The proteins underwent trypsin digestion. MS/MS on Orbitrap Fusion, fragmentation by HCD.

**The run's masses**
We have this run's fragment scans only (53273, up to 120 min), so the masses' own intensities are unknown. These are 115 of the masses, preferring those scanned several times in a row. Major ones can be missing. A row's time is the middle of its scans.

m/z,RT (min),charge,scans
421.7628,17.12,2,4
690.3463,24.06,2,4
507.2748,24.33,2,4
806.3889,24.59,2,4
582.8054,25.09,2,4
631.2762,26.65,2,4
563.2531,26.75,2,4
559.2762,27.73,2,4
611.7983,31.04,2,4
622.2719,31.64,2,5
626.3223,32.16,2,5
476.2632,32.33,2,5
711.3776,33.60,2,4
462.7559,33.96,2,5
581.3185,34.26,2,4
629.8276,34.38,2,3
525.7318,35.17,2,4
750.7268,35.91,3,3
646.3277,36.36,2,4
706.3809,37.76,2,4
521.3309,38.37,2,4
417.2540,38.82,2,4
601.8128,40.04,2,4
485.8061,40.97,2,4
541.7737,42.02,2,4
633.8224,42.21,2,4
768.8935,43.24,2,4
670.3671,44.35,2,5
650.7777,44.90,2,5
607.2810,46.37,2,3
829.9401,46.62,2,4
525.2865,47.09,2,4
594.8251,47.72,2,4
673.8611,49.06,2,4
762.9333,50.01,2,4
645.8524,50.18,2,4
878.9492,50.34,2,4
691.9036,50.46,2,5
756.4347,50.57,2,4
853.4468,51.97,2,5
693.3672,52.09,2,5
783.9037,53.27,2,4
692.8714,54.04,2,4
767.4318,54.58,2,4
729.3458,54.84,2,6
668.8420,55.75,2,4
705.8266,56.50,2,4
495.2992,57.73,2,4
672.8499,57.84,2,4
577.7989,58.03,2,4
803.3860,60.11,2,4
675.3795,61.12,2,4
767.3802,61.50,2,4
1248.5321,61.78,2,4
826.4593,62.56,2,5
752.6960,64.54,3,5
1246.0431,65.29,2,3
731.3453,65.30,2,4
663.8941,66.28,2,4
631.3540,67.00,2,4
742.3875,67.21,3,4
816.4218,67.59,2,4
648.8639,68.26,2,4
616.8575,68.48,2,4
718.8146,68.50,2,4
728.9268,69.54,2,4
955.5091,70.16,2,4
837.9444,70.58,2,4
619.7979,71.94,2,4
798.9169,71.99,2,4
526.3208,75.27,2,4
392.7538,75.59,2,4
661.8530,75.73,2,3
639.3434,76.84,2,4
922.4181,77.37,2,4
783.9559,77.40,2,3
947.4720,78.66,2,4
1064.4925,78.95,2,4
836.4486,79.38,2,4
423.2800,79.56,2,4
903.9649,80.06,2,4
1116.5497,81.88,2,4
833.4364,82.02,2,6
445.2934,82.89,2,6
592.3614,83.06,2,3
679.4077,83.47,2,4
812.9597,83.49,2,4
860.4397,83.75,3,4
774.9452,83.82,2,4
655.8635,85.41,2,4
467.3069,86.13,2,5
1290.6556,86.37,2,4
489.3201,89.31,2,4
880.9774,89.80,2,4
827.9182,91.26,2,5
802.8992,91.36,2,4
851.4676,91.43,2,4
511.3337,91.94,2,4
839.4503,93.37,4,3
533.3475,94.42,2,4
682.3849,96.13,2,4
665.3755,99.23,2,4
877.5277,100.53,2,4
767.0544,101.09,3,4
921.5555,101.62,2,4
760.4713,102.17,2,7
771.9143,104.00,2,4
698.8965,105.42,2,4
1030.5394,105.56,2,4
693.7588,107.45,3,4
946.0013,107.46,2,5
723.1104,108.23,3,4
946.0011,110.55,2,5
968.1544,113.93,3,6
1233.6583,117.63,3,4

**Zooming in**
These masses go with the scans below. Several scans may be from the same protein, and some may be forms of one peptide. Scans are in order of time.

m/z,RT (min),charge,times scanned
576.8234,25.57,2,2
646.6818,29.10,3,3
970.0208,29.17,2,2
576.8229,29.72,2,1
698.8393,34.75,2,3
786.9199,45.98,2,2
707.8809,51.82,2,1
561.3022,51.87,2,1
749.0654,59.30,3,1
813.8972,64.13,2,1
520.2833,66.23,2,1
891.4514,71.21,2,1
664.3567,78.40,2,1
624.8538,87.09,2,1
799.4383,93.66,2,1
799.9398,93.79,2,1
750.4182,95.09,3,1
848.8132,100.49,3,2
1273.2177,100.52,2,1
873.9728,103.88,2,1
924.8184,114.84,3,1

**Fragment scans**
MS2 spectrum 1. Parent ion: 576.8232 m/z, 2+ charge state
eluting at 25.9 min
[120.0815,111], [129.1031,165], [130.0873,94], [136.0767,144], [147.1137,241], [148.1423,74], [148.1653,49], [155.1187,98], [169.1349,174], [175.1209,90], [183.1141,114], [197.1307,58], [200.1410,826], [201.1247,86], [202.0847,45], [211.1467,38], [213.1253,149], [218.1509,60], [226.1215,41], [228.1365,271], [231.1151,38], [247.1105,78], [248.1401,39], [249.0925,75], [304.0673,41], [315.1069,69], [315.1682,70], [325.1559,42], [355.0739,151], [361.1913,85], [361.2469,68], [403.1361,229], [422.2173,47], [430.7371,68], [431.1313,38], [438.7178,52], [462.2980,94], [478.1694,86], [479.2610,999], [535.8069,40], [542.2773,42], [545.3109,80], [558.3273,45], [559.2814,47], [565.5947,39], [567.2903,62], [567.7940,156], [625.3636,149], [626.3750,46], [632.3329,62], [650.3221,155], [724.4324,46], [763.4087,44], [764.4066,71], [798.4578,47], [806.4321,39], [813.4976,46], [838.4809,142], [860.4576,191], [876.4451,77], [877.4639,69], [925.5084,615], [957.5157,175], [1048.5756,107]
Ions assigned:
  147.11 y1+ +K
  361.25 y3+ +TL
  462.30 y4+ +T
  625.36 y5+ +Y
  724.43 y6+ +V
  838.48 y7+ +N
  925.51 y8+ +S
  228.14 b2+ +NL
  315.17 b3+ +S
  129.10 y1-H2O+
  130.09 y1-NH3+
  200.14 a2+
  136.08 Imm-Y
Proposed sequence: NLSNVYTTLK
Confidence: secure, 99%

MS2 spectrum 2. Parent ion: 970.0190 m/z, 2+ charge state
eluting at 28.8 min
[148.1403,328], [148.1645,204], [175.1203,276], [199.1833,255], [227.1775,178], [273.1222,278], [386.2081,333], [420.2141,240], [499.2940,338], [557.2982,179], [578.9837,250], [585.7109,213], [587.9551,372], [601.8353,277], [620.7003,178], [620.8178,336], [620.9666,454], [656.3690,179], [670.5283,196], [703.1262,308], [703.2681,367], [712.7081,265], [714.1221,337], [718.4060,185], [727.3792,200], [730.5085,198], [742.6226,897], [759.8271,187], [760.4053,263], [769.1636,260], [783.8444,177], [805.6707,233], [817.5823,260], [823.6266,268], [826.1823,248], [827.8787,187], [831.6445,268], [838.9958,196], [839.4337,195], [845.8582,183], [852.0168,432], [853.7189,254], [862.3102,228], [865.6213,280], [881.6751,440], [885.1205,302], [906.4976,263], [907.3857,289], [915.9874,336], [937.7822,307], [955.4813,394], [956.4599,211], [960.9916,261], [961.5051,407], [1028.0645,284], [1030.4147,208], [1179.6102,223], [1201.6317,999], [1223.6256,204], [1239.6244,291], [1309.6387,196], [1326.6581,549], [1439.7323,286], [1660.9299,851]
Ions assigned:
  420.21 y4+
  727.38 y7+ +HGL
  1239.62 y12+
  1326.66 y13+ +S
  1439.73 y14+ +I
  227.18 b2+ +IL
  499.29 b5+ +NSA
  1309.64 y13-NH3+
  199.18 a2+
Proposed sequence: ILNSAISNAVNNHGLDASK at M+1
Confidence: probable, 85%

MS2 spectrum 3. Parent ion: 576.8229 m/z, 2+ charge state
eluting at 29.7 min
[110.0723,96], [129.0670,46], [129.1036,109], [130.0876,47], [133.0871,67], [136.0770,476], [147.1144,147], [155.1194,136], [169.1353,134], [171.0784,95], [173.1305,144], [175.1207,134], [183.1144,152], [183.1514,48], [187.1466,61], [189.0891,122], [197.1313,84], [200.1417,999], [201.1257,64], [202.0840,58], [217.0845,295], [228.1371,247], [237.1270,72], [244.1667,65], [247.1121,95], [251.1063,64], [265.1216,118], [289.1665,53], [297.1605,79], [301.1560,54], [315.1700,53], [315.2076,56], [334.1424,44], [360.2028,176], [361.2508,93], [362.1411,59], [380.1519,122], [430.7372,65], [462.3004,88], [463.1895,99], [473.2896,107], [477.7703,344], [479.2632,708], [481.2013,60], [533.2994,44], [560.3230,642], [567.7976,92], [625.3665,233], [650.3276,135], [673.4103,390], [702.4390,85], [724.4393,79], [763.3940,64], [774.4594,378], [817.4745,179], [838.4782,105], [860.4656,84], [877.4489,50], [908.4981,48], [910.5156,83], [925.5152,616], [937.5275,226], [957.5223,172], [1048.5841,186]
The same precursor as scan 1, but 4 min later. Shared peaks include that scan's b3+, y1+, y3+, y4+, y5+, y6+, y7+ and y8+.
Ions assigned:
  147.11 y1+ +K
  361.25 y3+ +TL
  462.30 y4+ +T
  625.37 y5+ +Y
  724.44 y6+ +V
  838.48 y7+ +N
  925.52 y8+ +S
  228.14 b2+ +NL
  315.17 b3+ +S
  129.10 y1-H2O+
  130.09 y1-NH3+
  908.50 y8-NH3+
  297.16 b3-H2O+
  200.14 a2+
  301.16 internal SNV
  136.08 Imm-Y
Proposed sequence: NLSNVYTTLK
Confidence: secure, 99%
Looks chimeric with: TDYTLSIANR/2 at m/z 577.30, with y1+ 175.12, b2+ 217.08, y2+ 289.17, y3+ 360.20, b3+ 380.15, y4+ 473.29, b4+ 481.20, y5+ 560.32, y6+ 673.41, y7+ 774.46, y8+ 937.53

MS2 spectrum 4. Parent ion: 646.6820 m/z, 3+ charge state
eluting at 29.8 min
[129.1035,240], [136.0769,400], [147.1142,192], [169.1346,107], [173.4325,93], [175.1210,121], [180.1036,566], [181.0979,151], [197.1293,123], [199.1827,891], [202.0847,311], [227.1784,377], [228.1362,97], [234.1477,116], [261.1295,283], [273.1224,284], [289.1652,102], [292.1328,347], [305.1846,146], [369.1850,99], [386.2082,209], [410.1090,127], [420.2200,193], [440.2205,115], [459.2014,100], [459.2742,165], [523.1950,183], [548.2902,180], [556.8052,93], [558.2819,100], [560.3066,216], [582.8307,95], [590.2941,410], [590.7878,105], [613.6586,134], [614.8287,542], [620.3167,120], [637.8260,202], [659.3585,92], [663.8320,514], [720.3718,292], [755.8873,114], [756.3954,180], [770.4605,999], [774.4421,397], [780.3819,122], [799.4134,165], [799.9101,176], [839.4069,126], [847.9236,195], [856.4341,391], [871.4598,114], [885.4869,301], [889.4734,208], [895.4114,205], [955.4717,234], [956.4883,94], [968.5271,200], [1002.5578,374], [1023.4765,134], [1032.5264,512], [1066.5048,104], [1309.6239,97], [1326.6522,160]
Ions assigned:
  147.11 y1+ +K
  234.15 y2+ +S
  305.18 y3+ +A
  420.22 y4+ +D
  955.47 y9+
  620.32 y12++ +NAV
  1326.65 y13+ +S
  663.83 y13++
  720.37 y14++ +I
  755.89 y15++ +A
  799.41 y16++ +S
  856.43 y17++ +N
  227.18 b2+ +IL
  129.10 y1-H2O+
  1309.62 y13-NH3+
  847.92 y17-NH3++
  199.18 a2+
  273.12 internal NSA
  386.21 internal LNSA
  756.40 y15++ isotope
  799.91 y16++ isotope
Proposed sequence: ILNSAISNAVNNHGLDASK
Confidence: secure, 99%

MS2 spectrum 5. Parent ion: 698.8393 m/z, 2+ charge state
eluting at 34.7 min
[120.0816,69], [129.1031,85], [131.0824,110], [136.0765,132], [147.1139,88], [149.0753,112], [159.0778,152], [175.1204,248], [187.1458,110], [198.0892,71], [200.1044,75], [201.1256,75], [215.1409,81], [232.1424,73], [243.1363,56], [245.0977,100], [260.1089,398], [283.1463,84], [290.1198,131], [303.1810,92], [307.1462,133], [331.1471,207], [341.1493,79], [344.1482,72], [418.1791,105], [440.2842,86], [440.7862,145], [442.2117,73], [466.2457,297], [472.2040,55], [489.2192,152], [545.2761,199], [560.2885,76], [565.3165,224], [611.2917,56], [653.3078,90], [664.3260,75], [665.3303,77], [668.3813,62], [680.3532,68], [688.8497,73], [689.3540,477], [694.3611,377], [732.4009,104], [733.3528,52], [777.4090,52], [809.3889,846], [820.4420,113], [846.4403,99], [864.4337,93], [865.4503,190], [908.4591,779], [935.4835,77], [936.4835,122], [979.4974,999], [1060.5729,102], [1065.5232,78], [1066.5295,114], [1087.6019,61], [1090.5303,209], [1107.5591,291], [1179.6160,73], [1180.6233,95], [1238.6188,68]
Ions assigned:
  175.12 y1+ +R
  303.18 y2+ +Q
  466.25 y3+ +Y
  565.32 y4+ +V
  694.36 y5+ +E
  809.39 y6+ +D
  908.46 y7+ +V
  979.50 y8+ +A
  1107.56 y9+ +Q
  159.08 b2+ +SA
  290.12 b3+ +M
  418.18 b4+ +Q
  489.22 b5+ +A
  1090.53 y9-NH3+
  545.28 y9-H2O++
  611.29 y10-NH3++
  131.08 a2+
  200.10 internal QA
  260.11 internal MQ
  331.15 internal AMQ
  344.15 internal VDE
  136.08 Imm-Y
Proposed sequence: SAMQAVDEVYQR
Confidence: secure, 99%

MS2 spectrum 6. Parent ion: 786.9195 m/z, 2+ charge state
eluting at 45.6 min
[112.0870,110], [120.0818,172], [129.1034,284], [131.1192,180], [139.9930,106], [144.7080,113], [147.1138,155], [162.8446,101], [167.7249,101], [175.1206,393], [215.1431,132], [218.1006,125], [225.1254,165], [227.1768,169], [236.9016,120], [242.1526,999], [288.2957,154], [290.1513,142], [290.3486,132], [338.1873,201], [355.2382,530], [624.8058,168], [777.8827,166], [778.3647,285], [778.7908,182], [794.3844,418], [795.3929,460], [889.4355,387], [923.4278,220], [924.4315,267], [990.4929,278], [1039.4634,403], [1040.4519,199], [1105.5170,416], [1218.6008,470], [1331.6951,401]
Ions assigned:
  147.11 y1+ +K
  889.44 y8+
  990.49 y9+ +T
  1105.52 y10+ +D
  1218.60 y11+ +I
  1331.70 y12+ +L
  242.15 b2+ +IQ
  355.24 b3+ +L
  129.10 y1-H2O+
  225.13 b2-NH3+
  227.18 internal LI
Proposed sequence: IQLIDTPESSDINK
Confidence: probable, 90%

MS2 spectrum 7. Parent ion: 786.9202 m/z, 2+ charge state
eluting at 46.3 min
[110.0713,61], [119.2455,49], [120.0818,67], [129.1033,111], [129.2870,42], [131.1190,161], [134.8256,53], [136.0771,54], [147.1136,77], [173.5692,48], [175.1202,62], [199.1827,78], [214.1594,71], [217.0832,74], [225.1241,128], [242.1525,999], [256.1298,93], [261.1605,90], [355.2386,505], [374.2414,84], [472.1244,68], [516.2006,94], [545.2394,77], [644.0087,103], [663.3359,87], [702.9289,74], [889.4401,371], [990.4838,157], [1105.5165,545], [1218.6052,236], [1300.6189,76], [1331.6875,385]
Same precursor as scan 6. The peaks in common include scan 6's b2+, b3+, y1+, y8+, y9+, y10+, y11+ and y12+.
Ions assigned:
  147.11 y1+ +K
  261.16 y2+ +N
  374.24 y3+ +I
  663.34 y6+ +SSD
  889.44 y8+ +PE
  990.48 y9+ +T
  1105.52 y10+ +D
  1218.61 y11+ +I
  1331.69 y12+ +L
  242.15 b2+ +IQ
  355.24 b3+ +L
  129.10 y1-H2O+
  225.12 b2-NH3+
  214.16 a2+
  217.08 internal DT
  516.20 internal PESSD
Proposed sequence: IQLIDTPESSDINK
Confidence: secure, 99%

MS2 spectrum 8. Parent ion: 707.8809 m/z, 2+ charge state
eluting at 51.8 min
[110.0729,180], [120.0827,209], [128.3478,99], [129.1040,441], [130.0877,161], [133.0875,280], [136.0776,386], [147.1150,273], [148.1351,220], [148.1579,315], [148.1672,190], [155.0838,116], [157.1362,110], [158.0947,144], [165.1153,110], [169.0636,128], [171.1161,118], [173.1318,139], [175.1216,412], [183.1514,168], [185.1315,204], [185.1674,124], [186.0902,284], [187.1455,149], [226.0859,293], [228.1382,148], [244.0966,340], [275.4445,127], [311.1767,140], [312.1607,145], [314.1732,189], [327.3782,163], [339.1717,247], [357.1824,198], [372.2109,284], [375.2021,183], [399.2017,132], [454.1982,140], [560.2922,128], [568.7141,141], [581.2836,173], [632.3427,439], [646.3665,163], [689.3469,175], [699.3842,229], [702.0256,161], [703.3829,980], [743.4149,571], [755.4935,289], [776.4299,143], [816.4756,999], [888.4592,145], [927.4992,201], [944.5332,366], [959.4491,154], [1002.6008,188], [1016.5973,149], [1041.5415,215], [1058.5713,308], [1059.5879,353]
Ions assigned:
  175.12 y1+ +R
  375.20 y3+ +AE
  632.34 y6+ +SGI
  703.38 y7+ +A
  816.48 y8+ +I
  944.53 y9+ +Q
  1058.57 y10+ +N
  244.10 b2+ +EN
  357.18 b3+ +L
  158.09 y1-NH3+
  927.50 y9-NH3+
  1041.54 y10-NH3+
  226.09 b2-H2O+
  339.17 b3-H2O+
  454.20 b4-NH3+
  581.28 b5-H2O+
  314.17 internal IAE
Proposed sequence: ENLNQIASGIAER
Confidence: probable, 90%

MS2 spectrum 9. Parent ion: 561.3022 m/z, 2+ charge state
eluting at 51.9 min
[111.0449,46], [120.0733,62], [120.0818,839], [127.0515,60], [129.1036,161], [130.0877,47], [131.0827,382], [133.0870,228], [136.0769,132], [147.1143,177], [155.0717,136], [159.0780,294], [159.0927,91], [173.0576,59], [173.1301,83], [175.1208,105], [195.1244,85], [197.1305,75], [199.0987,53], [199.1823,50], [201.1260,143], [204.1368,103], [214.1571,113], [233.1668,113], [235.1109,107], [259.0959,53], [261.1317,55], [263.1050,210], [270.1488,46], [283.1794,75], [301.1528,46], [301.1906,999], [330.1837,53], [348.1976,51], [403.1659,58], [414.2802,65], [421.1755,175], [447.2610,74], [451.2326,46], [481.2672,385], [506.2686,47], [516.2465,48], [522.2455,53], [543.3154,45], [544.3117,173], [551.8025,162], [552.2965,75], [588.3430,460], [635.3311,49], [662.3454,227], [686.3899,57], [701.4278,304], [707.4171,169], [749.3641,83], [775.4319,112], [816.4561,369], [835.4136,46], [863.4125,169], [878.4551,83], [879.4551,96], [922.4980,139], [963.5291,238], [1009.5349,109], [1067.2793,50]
Ions assigned:
  147.11 y1+ +K
  204.14 y2+ +G
  301.19 y3+ +P
  414.28 y4+ +L
  588.34 y6+ +SS
  701.43 y7+ +I
  816.46 y8+ +D
  963.53 y9+ +F
  159.08 b2+ +SA
  421.18 b4+ +FD
  129.10 y1-H2O+
  130.09 y1-NH3+
  283.18 y3-H2O+
  403.17 b4-H2O+
  516.25 b5-H2O+
  131.08 a2+
  552.30 precursor-H2O++
  173.13 internal IS-CO
  201.13 internal IS
  235.11 internal FD-CO
  263.11 internal FD
  120.08 Imm-F
Proposed sequence: SAFDISSLPGK
Confidence: secure, 99%

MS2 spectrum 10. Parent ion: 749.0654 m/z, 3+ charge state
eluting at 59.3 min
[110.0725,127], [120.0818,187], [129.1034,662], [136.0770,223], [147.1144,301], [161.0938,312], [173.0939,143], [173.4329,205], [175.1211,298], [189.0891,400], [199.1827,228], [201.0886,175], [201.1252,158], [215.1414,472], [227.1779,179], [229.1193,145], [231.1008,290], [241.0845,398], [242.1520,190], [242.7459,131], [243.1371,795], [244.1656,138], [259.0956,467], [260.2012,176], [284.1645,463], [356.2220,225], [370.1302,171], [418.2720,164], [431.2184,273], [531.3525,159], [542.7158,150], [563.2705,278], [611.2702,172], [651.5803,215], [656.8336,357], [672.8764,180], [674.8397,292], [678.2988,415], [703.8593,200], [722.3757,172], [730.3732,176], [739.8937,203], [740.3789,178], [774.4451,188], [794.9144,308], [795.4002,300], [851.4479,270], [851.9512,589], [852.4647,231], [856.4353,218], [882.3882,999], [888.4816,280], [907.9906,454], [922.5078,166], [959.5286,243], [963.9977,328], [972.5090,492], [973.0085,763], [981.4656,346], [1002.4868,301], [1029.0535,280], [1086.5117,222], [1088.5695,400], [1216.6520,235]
Ions assigned:
  147.11 y1+ +K
  260.20 y2+ +L
  418.27 y4+ +GT
  531.35 y5+ +L
  774.45 y7+ +DQ
  888.48 y8+ +N
  959.53 y9+ +A
  1088.57 y10+ +E
  672.88 y12++ +KQ
  730.37 y13++ +D
  794.91 y14++ +E
  851.45 y15++ +L
  907.99 y16++ +L
  972.51 y17++ +E
  1029.05 y18++ +I
  189.09 b2+ +TS
  431.22 b4+ +IE
  129.10 y1-H2O+
  201.13 y4-NH3++
  964.00 y17-NH3++
  284.16 b3-H2O+
  161.09 a2+
  356.22 internal IEL
  973.01 y17++ isotope
Proposed sequence: TSIELLEDKQEANDQLGTLK
Confidence: secure, 99%

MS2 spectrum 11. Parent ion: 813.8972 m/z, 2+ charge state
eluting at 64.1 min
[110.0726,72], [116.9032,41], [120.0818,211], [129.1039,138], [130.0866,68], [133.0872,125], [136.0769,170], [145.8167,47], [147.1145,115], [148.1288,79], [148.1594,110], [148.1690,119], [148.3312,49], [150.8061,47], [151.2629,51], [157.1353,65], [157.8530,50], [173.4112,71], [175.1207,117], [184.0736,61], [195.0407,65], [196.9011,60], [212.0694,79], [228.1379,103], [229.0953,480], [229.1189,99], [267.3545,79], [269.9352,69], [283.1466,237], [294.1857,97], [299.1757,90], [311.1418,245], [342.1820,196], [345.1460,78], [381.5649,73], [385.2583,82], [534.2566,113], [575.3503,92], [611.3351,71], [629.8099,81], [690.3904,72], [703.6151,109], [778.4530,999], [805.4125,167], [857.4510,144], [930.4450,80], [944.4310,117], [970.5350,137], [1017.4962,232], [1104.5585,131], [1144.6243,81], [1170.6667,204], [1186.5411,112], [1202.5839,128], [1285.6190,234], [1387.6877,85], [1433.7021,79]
Ions assigned:
  147.11 y1+ +K
  294.19 y2+ +F
  1186.54 y9+
  1285.62 y10+ +V
  229.10 b2+ +NN
  342.18 b3+ +I
  129.10 y1-H2O+
  130.09 y1-NH3+
  534.26 y4-H2O+
  212.07 b2-NH3+
  120.08 Imm-F
  136.08 Imm-Y
Proposed sequence: NNIVEINDYEEFK
Confidence: probable, 90%

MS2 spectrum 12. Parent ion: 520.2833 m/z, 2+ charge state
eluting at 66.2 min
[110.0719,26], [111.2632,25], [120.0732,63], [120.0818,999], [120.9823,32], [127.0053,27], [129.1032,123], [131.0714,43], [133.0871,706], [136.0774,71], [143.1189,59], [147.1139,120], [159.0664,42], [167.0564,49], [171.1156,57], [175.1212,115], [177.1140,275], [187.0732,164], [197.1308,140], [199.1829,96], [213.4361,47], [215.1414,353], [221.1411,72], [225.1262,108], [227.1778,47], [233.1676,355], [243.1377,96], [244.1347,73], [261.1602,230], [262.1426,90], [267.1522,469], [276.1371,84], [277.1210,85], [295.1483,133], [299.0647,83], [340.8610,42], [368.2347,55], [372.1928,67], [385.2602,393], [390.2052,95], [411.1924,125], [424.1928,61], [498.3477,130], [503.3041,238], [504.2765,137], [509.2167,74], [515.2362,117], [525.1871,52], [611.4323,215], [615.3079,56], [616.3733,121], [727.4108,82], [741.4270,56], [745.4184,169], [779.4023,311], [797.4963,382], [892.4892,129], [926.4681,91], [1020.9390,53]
Ions assigned:
  147.11 y1+ +K
  261.16 y2+ +N
  390.21 y3+ +E
  616.37 y5+ +LL
  745.42 y6+ +E
  892.49 y7+ +F
  295.15 b2+ +FF
  424.19 b3+ +E
  779.40 b6+ +LLE
  129.10 y1-H2O+
  244.13 y2-NH3+
  372.19 y3-H2O+
  727.41 y6-H2O+
  267.15 a2+
  120.08 Imm-F
Proposed sequence: FFELLENK
Confidence: secure, 99%

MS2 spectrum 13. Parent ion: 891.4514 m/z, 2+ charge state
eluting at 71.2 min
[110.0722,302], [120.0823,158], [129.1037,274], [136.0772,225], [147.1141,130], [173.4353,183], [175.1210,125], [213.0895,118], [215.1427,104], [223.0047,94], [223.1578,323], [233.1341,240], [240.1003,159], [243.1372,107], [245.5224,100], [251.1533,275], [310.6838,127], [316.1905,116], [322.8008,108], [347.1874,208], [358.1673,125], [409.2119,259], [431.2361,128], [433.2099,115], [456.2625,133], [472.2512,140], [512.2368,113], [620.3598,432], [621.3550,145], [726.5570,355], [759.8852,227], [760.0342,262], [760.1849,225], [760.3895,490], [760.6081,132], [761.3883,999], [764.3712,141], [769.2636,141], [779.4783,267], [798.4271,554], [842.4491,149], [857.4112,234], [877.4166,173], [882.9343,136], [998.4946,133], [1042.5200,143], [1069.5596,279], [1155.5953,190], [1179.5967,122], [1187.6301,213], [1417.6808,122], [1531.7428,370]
Ions assigned:
  175.12 y1+ +R
  1042.52 y8+
  1155.60 y9+ +I
  1417.68 y11+ +FD
  1531.74 y12+ +N
  251.15 b2+ +HL
  347.19 b3-H2O+
  223.16 a2+
  882.93 precursor-NH3++
  358.17 internal DIE
  110.07 Imm-H
  120.08 Imm-F
Proposed sequence: HLNFDIENPNWINR
Confidence: probable, 90%

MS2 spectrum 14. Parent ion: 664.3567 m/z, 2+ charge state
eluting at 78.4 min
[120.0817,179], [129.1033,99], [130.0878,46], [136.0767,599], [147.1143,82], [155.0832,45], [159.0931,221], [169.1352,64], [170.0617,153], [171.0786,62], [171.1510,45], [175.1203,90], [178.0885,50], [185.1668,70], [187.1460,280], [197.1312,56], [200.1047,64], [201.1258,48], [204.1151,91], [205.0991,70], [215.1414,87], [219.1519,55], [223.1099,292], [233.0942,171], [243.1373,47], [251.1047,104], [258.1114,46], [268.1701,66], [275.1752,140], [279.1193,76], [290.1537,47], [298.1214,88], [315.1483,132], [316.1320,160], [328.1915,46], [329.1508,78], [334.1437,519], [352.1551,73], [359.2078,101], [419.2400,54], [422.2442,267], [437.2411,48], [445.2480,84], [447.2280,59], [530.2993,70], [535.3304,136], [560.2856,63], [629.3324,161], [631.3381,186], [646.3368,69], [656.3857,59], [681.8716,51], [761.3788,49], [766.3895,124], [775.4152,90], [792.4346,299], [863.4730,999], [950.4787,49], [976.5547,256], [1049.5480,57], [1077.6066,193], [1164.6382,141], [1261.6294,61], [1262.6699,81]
Ions assigned:
  147.11 y1+ +K
  275.18 y3+ +GA
  422.24 y4+ +F
  535.33 y5+ +I
  792.43 y7+ +QE
  863.47 y8+ +A
  976.55 y9+ +I
  1077.61 y10+ +T
  1164.64 y11+ +S
  251.10 b2+ +YS
  352.16 b3+ +T
  129.10 y1-H2O+
  130.09 y1-NH3+
  201.13 y2-NH3+
  775.42 y7-NH3+
  530.30 y10-H2O++
  233.09 b2-H2O+
  334.14 b3-H2O+
  447.23 b4-H2O+
  223.11 a2+
  187.15 internal TI-CO
  197.13 internal TI-H2O
  200.10 internal AQ
  205.10 internal FG
  215.14 internal TI
  243.14 internal EI
  258.11 internal QE
  329.15 internal AQE
  120.08 Imm-F
  136.08 Imm-Y
Proposed sequence: YSTIAQEIFGAK
Confidence: secure, 99%

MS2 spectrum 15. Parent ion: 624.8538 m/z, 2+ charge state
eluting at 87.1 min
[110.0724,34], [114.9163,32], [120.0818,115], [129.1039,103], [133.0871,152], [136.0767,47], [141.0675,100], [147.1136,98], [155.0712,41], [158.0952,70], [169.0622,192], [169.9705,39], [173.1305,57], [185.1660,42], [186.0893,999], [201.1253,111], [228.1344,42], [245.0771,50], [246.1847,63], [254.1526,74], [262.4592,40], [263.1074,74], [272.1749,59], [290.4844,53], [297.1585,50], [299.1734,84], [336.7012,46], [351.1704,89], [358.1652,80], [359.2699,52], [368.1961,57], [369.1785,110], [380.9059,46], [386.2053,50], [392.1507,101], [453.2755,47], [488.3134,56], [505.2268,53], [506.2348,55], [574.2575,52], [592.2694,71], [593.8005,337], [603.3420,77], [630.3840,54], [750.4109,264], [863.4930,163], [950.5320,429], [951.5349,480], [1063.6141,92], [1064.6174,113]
Ions assigned:
  147.11 y1+ +K
  246.18 y2+ +V
  359.27 y3+ +L
  488.31 y4+ +E
  603.34 y5+ +D
  750.41 y6+ +F
  863.49 y7+ +L
  950.53 y8+ +S
  1063.61 y9+ +I
  186.09 b2+ +AN
  299.17 b3+ +I
  386.21 b4+ +S
  129.10 y1-H2O+
  169.06 b2-NH3+
  368.20 b4-H2O+
  369.18 b4-NH3+
  158.10 a2+
  173.13 internal IS-CO
  201.13 internal IS
  228.13 internal NI
  245.08 internal DE
  263.11 internal FD
  358.17 internal DEL
  392.15 internal FDE
  120.08 Imm-F
  951.53 y8+ isotope
  1064.62 y9+ isotope
Proposed sequence: ANISLFDELVK
Confidence: secure, 99%

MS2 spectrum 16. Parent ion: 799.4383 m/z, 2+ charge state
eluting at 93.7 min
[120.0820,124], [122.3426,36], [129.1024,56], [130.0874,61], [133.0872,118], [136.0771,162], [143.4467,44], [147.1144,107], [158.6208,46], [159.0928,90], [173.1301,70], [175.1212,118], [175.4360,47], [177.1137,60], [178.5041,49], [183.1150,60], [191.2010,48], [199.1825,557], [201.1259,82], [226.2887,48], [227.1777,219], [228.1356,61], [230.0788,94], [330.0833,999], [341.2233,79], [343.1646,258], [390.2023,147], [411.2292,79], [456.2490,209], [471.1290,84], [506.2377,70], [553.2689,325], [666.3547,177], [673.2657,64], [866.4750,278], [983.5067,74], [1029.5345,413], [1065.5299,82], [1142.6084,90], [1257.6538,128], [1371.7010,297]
Ions assigned:
  147.11 y1+ +K
  390.20 y3+ +NE
  553.27 y4+ +Y
  666.35 y5+ +I
  866.48 y7+ +SI
  1029.53 y8+ +Y
  1142.61 y9+ +L
  1257.65 y10+ +D
  1371.70 y11+ +N
  227.18 b2+ +LI
  341.22 b3+ +N
  456.25 b4+ +D
  129.10 y1-H2O+
  130.09 y1-NH3+
  199.18 a2+
  173.13 internal SI-CO
  183.12 internal SI-H2O
  201.13 internal SI
  228.14 internal IN
  230.08 internal ND
  343.16 internal IND
  136.08 Imm-Y
Proposed sequence: LINDLYSIIYNEK
Confidence: secure, 99%

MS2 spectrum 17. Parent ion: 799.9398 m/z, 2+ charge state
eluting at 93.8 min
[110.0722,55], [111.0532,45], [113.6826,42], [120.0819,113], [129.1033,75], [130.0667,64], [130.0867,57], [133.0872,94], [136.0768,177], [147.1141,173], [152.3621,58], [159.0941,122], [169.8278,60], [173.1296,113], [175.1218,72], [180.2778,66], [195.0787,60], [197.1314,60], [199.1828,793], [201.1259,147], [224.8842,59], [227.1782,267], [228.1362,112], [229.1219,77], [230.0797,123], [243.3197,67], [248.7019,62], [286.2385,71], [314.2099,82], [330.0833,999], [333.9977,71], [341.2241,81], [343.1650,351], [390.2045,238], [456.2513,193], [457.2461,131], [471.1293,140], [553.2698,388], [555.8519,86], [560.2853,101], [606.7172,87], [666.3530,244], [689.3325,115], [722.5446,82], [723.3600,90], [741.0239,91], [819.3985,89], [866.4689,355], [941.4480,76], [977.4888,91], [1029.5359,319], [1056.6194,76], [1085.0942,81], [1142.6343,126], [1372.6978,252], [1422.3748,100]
Ions assigned:
  147.11 y1+ +K
  390.20 y3+ +NE
  553.27 y4+ +Y
  666.35 y5+ +I
  866.47 y7+ +SI
  1029.54 y8+ +Y
  1142.63 y9+ +L
  227.18 b2+ +LI
  341.22 b3+ +N
  456.25 b4+ +D
  129.10 y1-H2O+
  130.09 y1-NH3+
  199.18 a2+
  314.21 internal SII
  343.17 internal IND
  136.08 Imm-Y
Proposed sequence: LINDLYSIIYNEK at M+1
Confidence: secure, 99%

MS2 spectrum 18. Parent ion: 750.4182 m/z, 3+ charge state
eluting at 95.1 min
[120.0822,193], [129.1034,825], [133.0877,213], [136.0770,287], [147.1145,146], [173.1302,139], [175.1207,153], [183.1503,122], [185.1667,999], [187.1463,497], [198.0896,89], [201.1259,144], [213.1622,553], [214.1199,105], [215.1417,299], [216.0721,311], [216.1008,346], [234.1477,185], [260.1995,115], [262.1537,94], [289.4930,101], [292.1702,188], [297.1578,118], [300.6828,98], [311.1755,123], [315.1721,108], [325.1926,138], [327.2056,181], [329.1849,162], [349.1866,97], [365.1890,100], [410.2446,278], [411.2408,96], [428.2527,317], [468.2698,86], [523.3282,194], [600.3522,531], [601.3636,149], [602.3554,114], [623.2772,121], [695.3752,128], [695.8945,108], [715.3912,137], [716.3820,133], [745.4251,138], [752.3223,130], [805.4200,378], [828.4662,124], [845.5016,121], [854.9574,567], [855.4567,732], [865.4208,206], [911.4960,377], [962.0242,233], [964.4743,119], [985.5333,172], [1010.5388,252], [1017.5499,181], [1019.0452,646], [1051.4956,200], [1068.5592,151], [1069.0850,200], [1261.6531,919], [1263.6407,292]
Ions assigned:
  147.11 y1+ +K
  234.15 y2+ +S
  365.19 y3+ +M
  623.28 y5+ +EE
  752.32 y6+ +E
  964.47 y8+ +VL
  1261.65 y11+ +PLS
  695.38 y12++ +K
  805.42 y14++ +GY
  854.96 y15++ +V
  911.50 y16++ +I
  962.02 y17++ +T
  1019.05 y18++ +N
  213.16 b2+ +IV
  327.21 b3+ +N
  428.25 b4+ +T
  129.10 y1-H2O+
  1010.54 y18-NH3++
  410.24 b4-H2O+
  523.33 b5-H2O+
  185.17 a2+
  173.13 internal LS-CO
  187.15 internal TI-CO
  198.09 internal NT-H2O
  201.13 internal LS
  214.12 internal VN
  215.14 internal TI
  216.10 internal NT
  292.17 internal YK
  297.16 internal VNT-H2O
  311.18 internal NTI-H2O
  315.17 internal VNT
  329.18 internal NTI
  136.08 Imm-Y
  855.46 y15++ isotope
Proposed sequence: IVNTIVGYKPLSVLEEEMSK
Confidence: secure, 99%

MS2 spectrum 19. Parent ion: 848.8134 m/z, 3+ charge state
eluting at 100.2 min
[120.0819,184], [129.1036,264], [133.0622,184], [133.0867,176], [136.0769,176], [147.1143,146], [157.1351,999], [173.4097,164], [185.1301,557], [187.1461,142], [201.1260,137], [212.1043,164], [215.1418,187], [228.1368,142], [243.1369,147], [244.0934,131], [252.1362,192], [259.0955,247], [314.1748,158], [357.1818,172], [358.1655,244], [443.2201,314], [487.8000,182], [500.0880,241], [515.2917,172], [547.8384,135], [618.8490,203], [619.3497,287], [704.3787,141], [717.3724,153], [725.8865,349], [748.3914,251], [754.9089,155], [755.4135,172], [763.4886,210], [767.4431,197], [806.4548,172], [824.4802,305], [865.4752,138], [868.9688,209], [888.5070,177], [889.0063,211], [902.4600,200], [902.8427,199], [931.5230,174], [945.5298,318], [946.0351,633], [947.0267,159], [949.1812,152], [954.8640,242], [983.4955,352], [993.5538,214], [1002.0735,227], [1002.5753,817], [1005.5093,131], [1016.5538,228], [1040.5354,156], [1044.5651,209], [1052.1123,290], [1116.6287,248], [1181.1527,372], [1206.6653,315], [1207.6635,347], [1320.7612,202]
Ions assigned:
  147.11 y1+ +K
  806.45 y7+
  1206.67 y11+
  767.44 y14++ +TLI
  888.51 y16++ +EL
  945.53 y17++ +N
  1002.07 y18++ +I
  185.13 b2+ +AI
  314.17 b3+ +E
  443.22 b4+ +E
  129.10 y1-H2O+
  201.13 y2-NH3+
  993.55 y18-NH3++
  1207.66 b11-H2O+
  1320.76 b12-H2O+
  157.14 a2+
  357.18 internal INE
  358.17 internal EEV
  136.08 Imm-Y
  889.01 y16++ isotope
  946.04 y17++ isotope
Proposed sequence: AIEEVINELTLISGQKPYQTVAK
Confidence: probable, 90%

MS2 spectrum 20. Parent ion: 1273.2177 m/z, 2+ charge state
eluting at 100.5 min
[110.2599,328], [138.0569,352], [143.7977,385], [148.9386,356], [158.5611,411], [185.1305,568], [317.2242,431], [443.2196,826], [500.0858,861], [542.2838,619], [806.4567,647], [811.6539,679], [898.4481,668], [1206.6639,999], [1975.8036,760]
Ions assigned:
  317.22 y3+ +VAK
  806.46 y7+
  1206.66 y11+
  185.13 b2+ +AI
  443.22 b4+ +EE
  542.28 b5+ +V
  898.45 b8+ +INE
Proposed sequence: AIEEVINELTLISGQKPYQTVAK at M+1
Confidence: probable, 90%

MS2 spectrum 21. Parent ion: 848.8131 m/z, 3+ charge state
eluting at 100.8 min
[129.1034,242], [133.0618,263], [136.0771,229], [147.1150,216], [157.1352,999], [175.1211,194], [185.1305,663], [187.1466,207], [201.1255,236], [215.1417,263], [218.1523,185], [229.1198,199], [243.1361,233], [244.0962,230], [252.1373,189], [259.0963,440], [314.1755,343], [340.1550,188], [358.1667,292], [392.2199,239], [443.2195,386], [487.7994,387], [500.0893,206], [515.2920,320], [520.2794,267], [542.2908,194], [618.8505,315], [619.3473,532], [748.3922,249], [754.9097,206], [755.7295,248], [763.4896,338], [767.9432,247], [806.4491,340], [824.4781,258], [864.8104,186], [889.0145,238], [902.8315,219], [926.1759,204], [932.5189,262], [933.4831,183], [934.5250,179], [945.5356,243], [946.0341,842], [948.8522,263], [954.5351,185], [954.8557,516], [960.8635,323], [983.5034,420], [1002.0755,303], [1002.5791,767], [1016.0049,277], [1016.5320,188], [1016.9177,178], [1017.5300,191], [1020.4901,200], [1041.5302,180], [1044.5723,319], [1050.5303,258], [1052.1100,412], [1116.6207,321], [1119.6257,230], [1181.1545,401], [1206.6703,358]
The same precursor as scan 19. Shared peaks include that scan's b2+, b3+, b4+, y1+, y7+, y11+, y17++ and y18++.
Ions assigned:
  147.12 y1+ +K
  218.15 y2+ +A
  806.45 y7+
  1119.63 y10+ +GQK
  1206.67 y11+ +S
  945.54 y17++
  1002.08 y18++ +I
  185.13 b2+ +AI
  314.18 b3+ +E
  443.22 b4+ +E
  542.29 b5+ +V
  129.10 y1-H2O+
  201.13 y2-NH3+
  157.14 a2+
  340.16 internal EEV-H2O
  358.17 internal EEV
  136.08 Imm-Y
Proposed sequence: AIEEVINELTLISGQKPYQTVAK
Confidence: secure, 99%
Looks chimeric with: KDIENQYETQITQIEHEVSSSGQEVQSSAK/4 at m/z 848.92, with y4+ 392.22, y5+ 520.28, y6+ 619.35, y7+ 748.39

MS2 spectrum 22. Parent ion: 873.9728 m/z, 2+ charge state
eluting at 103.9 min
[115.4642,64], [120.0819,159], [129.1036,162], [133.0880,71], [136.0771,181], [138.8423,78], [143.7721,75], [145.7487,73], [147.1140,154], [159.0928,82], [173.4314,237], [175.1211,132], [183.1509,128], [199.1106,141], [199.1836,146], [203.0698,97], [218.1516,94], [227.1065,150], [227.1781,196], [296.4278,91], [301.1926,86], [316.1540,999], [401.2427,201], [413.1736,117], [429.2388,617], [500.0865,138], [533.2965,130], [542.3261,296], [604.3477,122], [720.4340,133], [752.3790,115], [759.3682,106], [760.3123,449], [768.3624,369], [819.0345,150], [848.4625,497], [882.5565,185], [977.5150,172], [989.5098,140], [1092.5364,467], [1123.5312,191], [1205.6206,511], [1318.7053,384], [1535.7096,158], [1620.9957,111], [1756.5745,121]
Ions assigned:
  147.11 y1+ +K
  218.15 y2+ +A
  533.30 y5+ +SLD
  848.46 y8+ +PFA
  977.52 y9+ +E
  1092.54 y10+ +D
  1205.62 y11+ +L
  1318.71 y12+ +L
  203.07 b2+ +SD
  316.15 b3+ +I
  429.24 b4+ +I
  542.33 b5+ +L
  129.10 y1-H2O+
  401.24 a4+
  199.11 internal EP-CO
  199.18 internal II-CO
  227.11 internal EP
  227.18 internal II
  120.08 Imm-F
Proposed sequence: SDIILLDEPFASLDAK
Confidence: secure, 99%

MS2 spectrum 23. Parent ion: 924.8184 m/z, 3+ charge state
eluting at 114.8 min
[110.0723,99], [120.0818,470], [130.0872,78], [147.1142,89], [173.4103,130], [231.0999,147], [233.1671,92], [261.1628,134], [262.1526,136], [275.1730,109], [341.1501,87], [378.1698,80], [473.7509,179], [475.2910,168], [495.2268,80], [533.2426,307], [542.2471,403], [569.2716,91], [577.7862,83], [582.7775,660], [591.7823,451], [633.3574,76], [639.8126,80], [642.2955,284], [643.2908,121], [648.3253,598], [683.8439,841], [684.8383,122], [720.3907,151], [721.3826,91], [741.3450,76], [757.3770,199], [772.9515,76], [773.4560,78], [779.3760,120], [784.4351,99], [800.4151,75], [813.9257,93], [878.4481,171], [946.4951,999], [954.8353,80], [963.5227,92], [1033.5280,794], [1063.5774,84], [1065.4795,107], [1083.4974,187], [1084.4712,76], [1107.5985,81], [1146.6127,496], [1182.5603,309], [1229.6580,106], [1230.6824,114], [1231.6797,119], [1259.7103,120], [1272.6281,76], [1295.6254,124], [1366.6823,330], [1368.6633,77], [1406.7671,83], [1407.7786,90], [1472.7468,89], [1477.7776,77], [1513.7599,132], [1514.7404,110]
Ions assigned:
  147.11 y1+ +K
  275.17 y2+ +Q
  475.29 y4+ +SL
  633.36 y6+ +SA
  720.39 y7+ +S
  946.50 y9+ +PE
  473.75 y9++
  1033.53 y10+ +S
  1146.61 y11+ +L
  1259.71 y12+ +L
  1406.77 y13+ +F
  495.23 b4+
  642.30 b5+ +F
  1083.50 b9+
  542.25 b9++
  1182.56 b10+ +V
  591.78 b10++
  648.33 b11++ +L
  1366.68 b12+ +A
  683.84 b12++
  1513.76 b13+ +F
  757.38 b13++
  813.93 b14++ +L
  130.09 y1-NH3+
  1065.48 b9-H2O+
  533.24 b9-H2O++
  582.78 b10-H2O++
  639.81 b11-NH3++
  233.17 internal FL-CO
  261.16 internal FL
  341.15 internal PEN
  110.07 Imm-H
  120.08 Imm-F
  1407.78 y13+ isotope
Proposed sequence: HDLEFPENTVLAFLLSPESSASLQK
Confidence: secure, 99%

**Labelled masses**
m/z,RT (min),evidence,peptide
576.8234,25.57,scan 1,NLSNVYTTLK
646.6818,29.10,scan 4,ILNSAISNAVNNHGLDASK
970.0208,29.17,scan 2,ILNSAISNAVNNHGLDASK at M+1
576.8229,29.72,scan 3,NLSNVYTTLK
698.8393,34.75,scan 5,SAMQAVDEVYQR
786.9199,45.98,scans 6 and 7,IQLIDTPESSDINK
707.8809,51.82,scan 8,ENLNQIASGIAER
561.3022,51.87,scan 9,SAFDISSLPGK
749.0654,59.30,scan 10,TSIELLEDKQEANDQLGTLK
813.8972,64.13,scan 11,NNIVEINDYEEFK
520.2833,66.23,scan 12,FFELLENK
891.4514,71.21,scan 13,HLNFDIENPNWINR
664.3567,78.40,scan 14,YSTIAQEIFGAK
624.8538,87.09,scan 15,ANISLFDELVK
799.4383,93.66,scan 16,LINDLYSIIYNEK
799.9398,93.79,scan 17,LINDLYSIIYNEK at M+1
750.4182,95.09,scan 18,IVNTIVGYKPLSVLEEEMSK
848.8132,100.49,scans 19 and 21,AIEEVINELTLISGQKPYQTVAK
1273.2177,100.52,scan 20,AIEEVINELTLISGQKPYQTVAK at M+1
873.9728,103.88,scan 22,SDIILLDEPFASLDAK
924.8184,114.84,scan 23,HDLEFPENTVLAFLLSPESSASLQK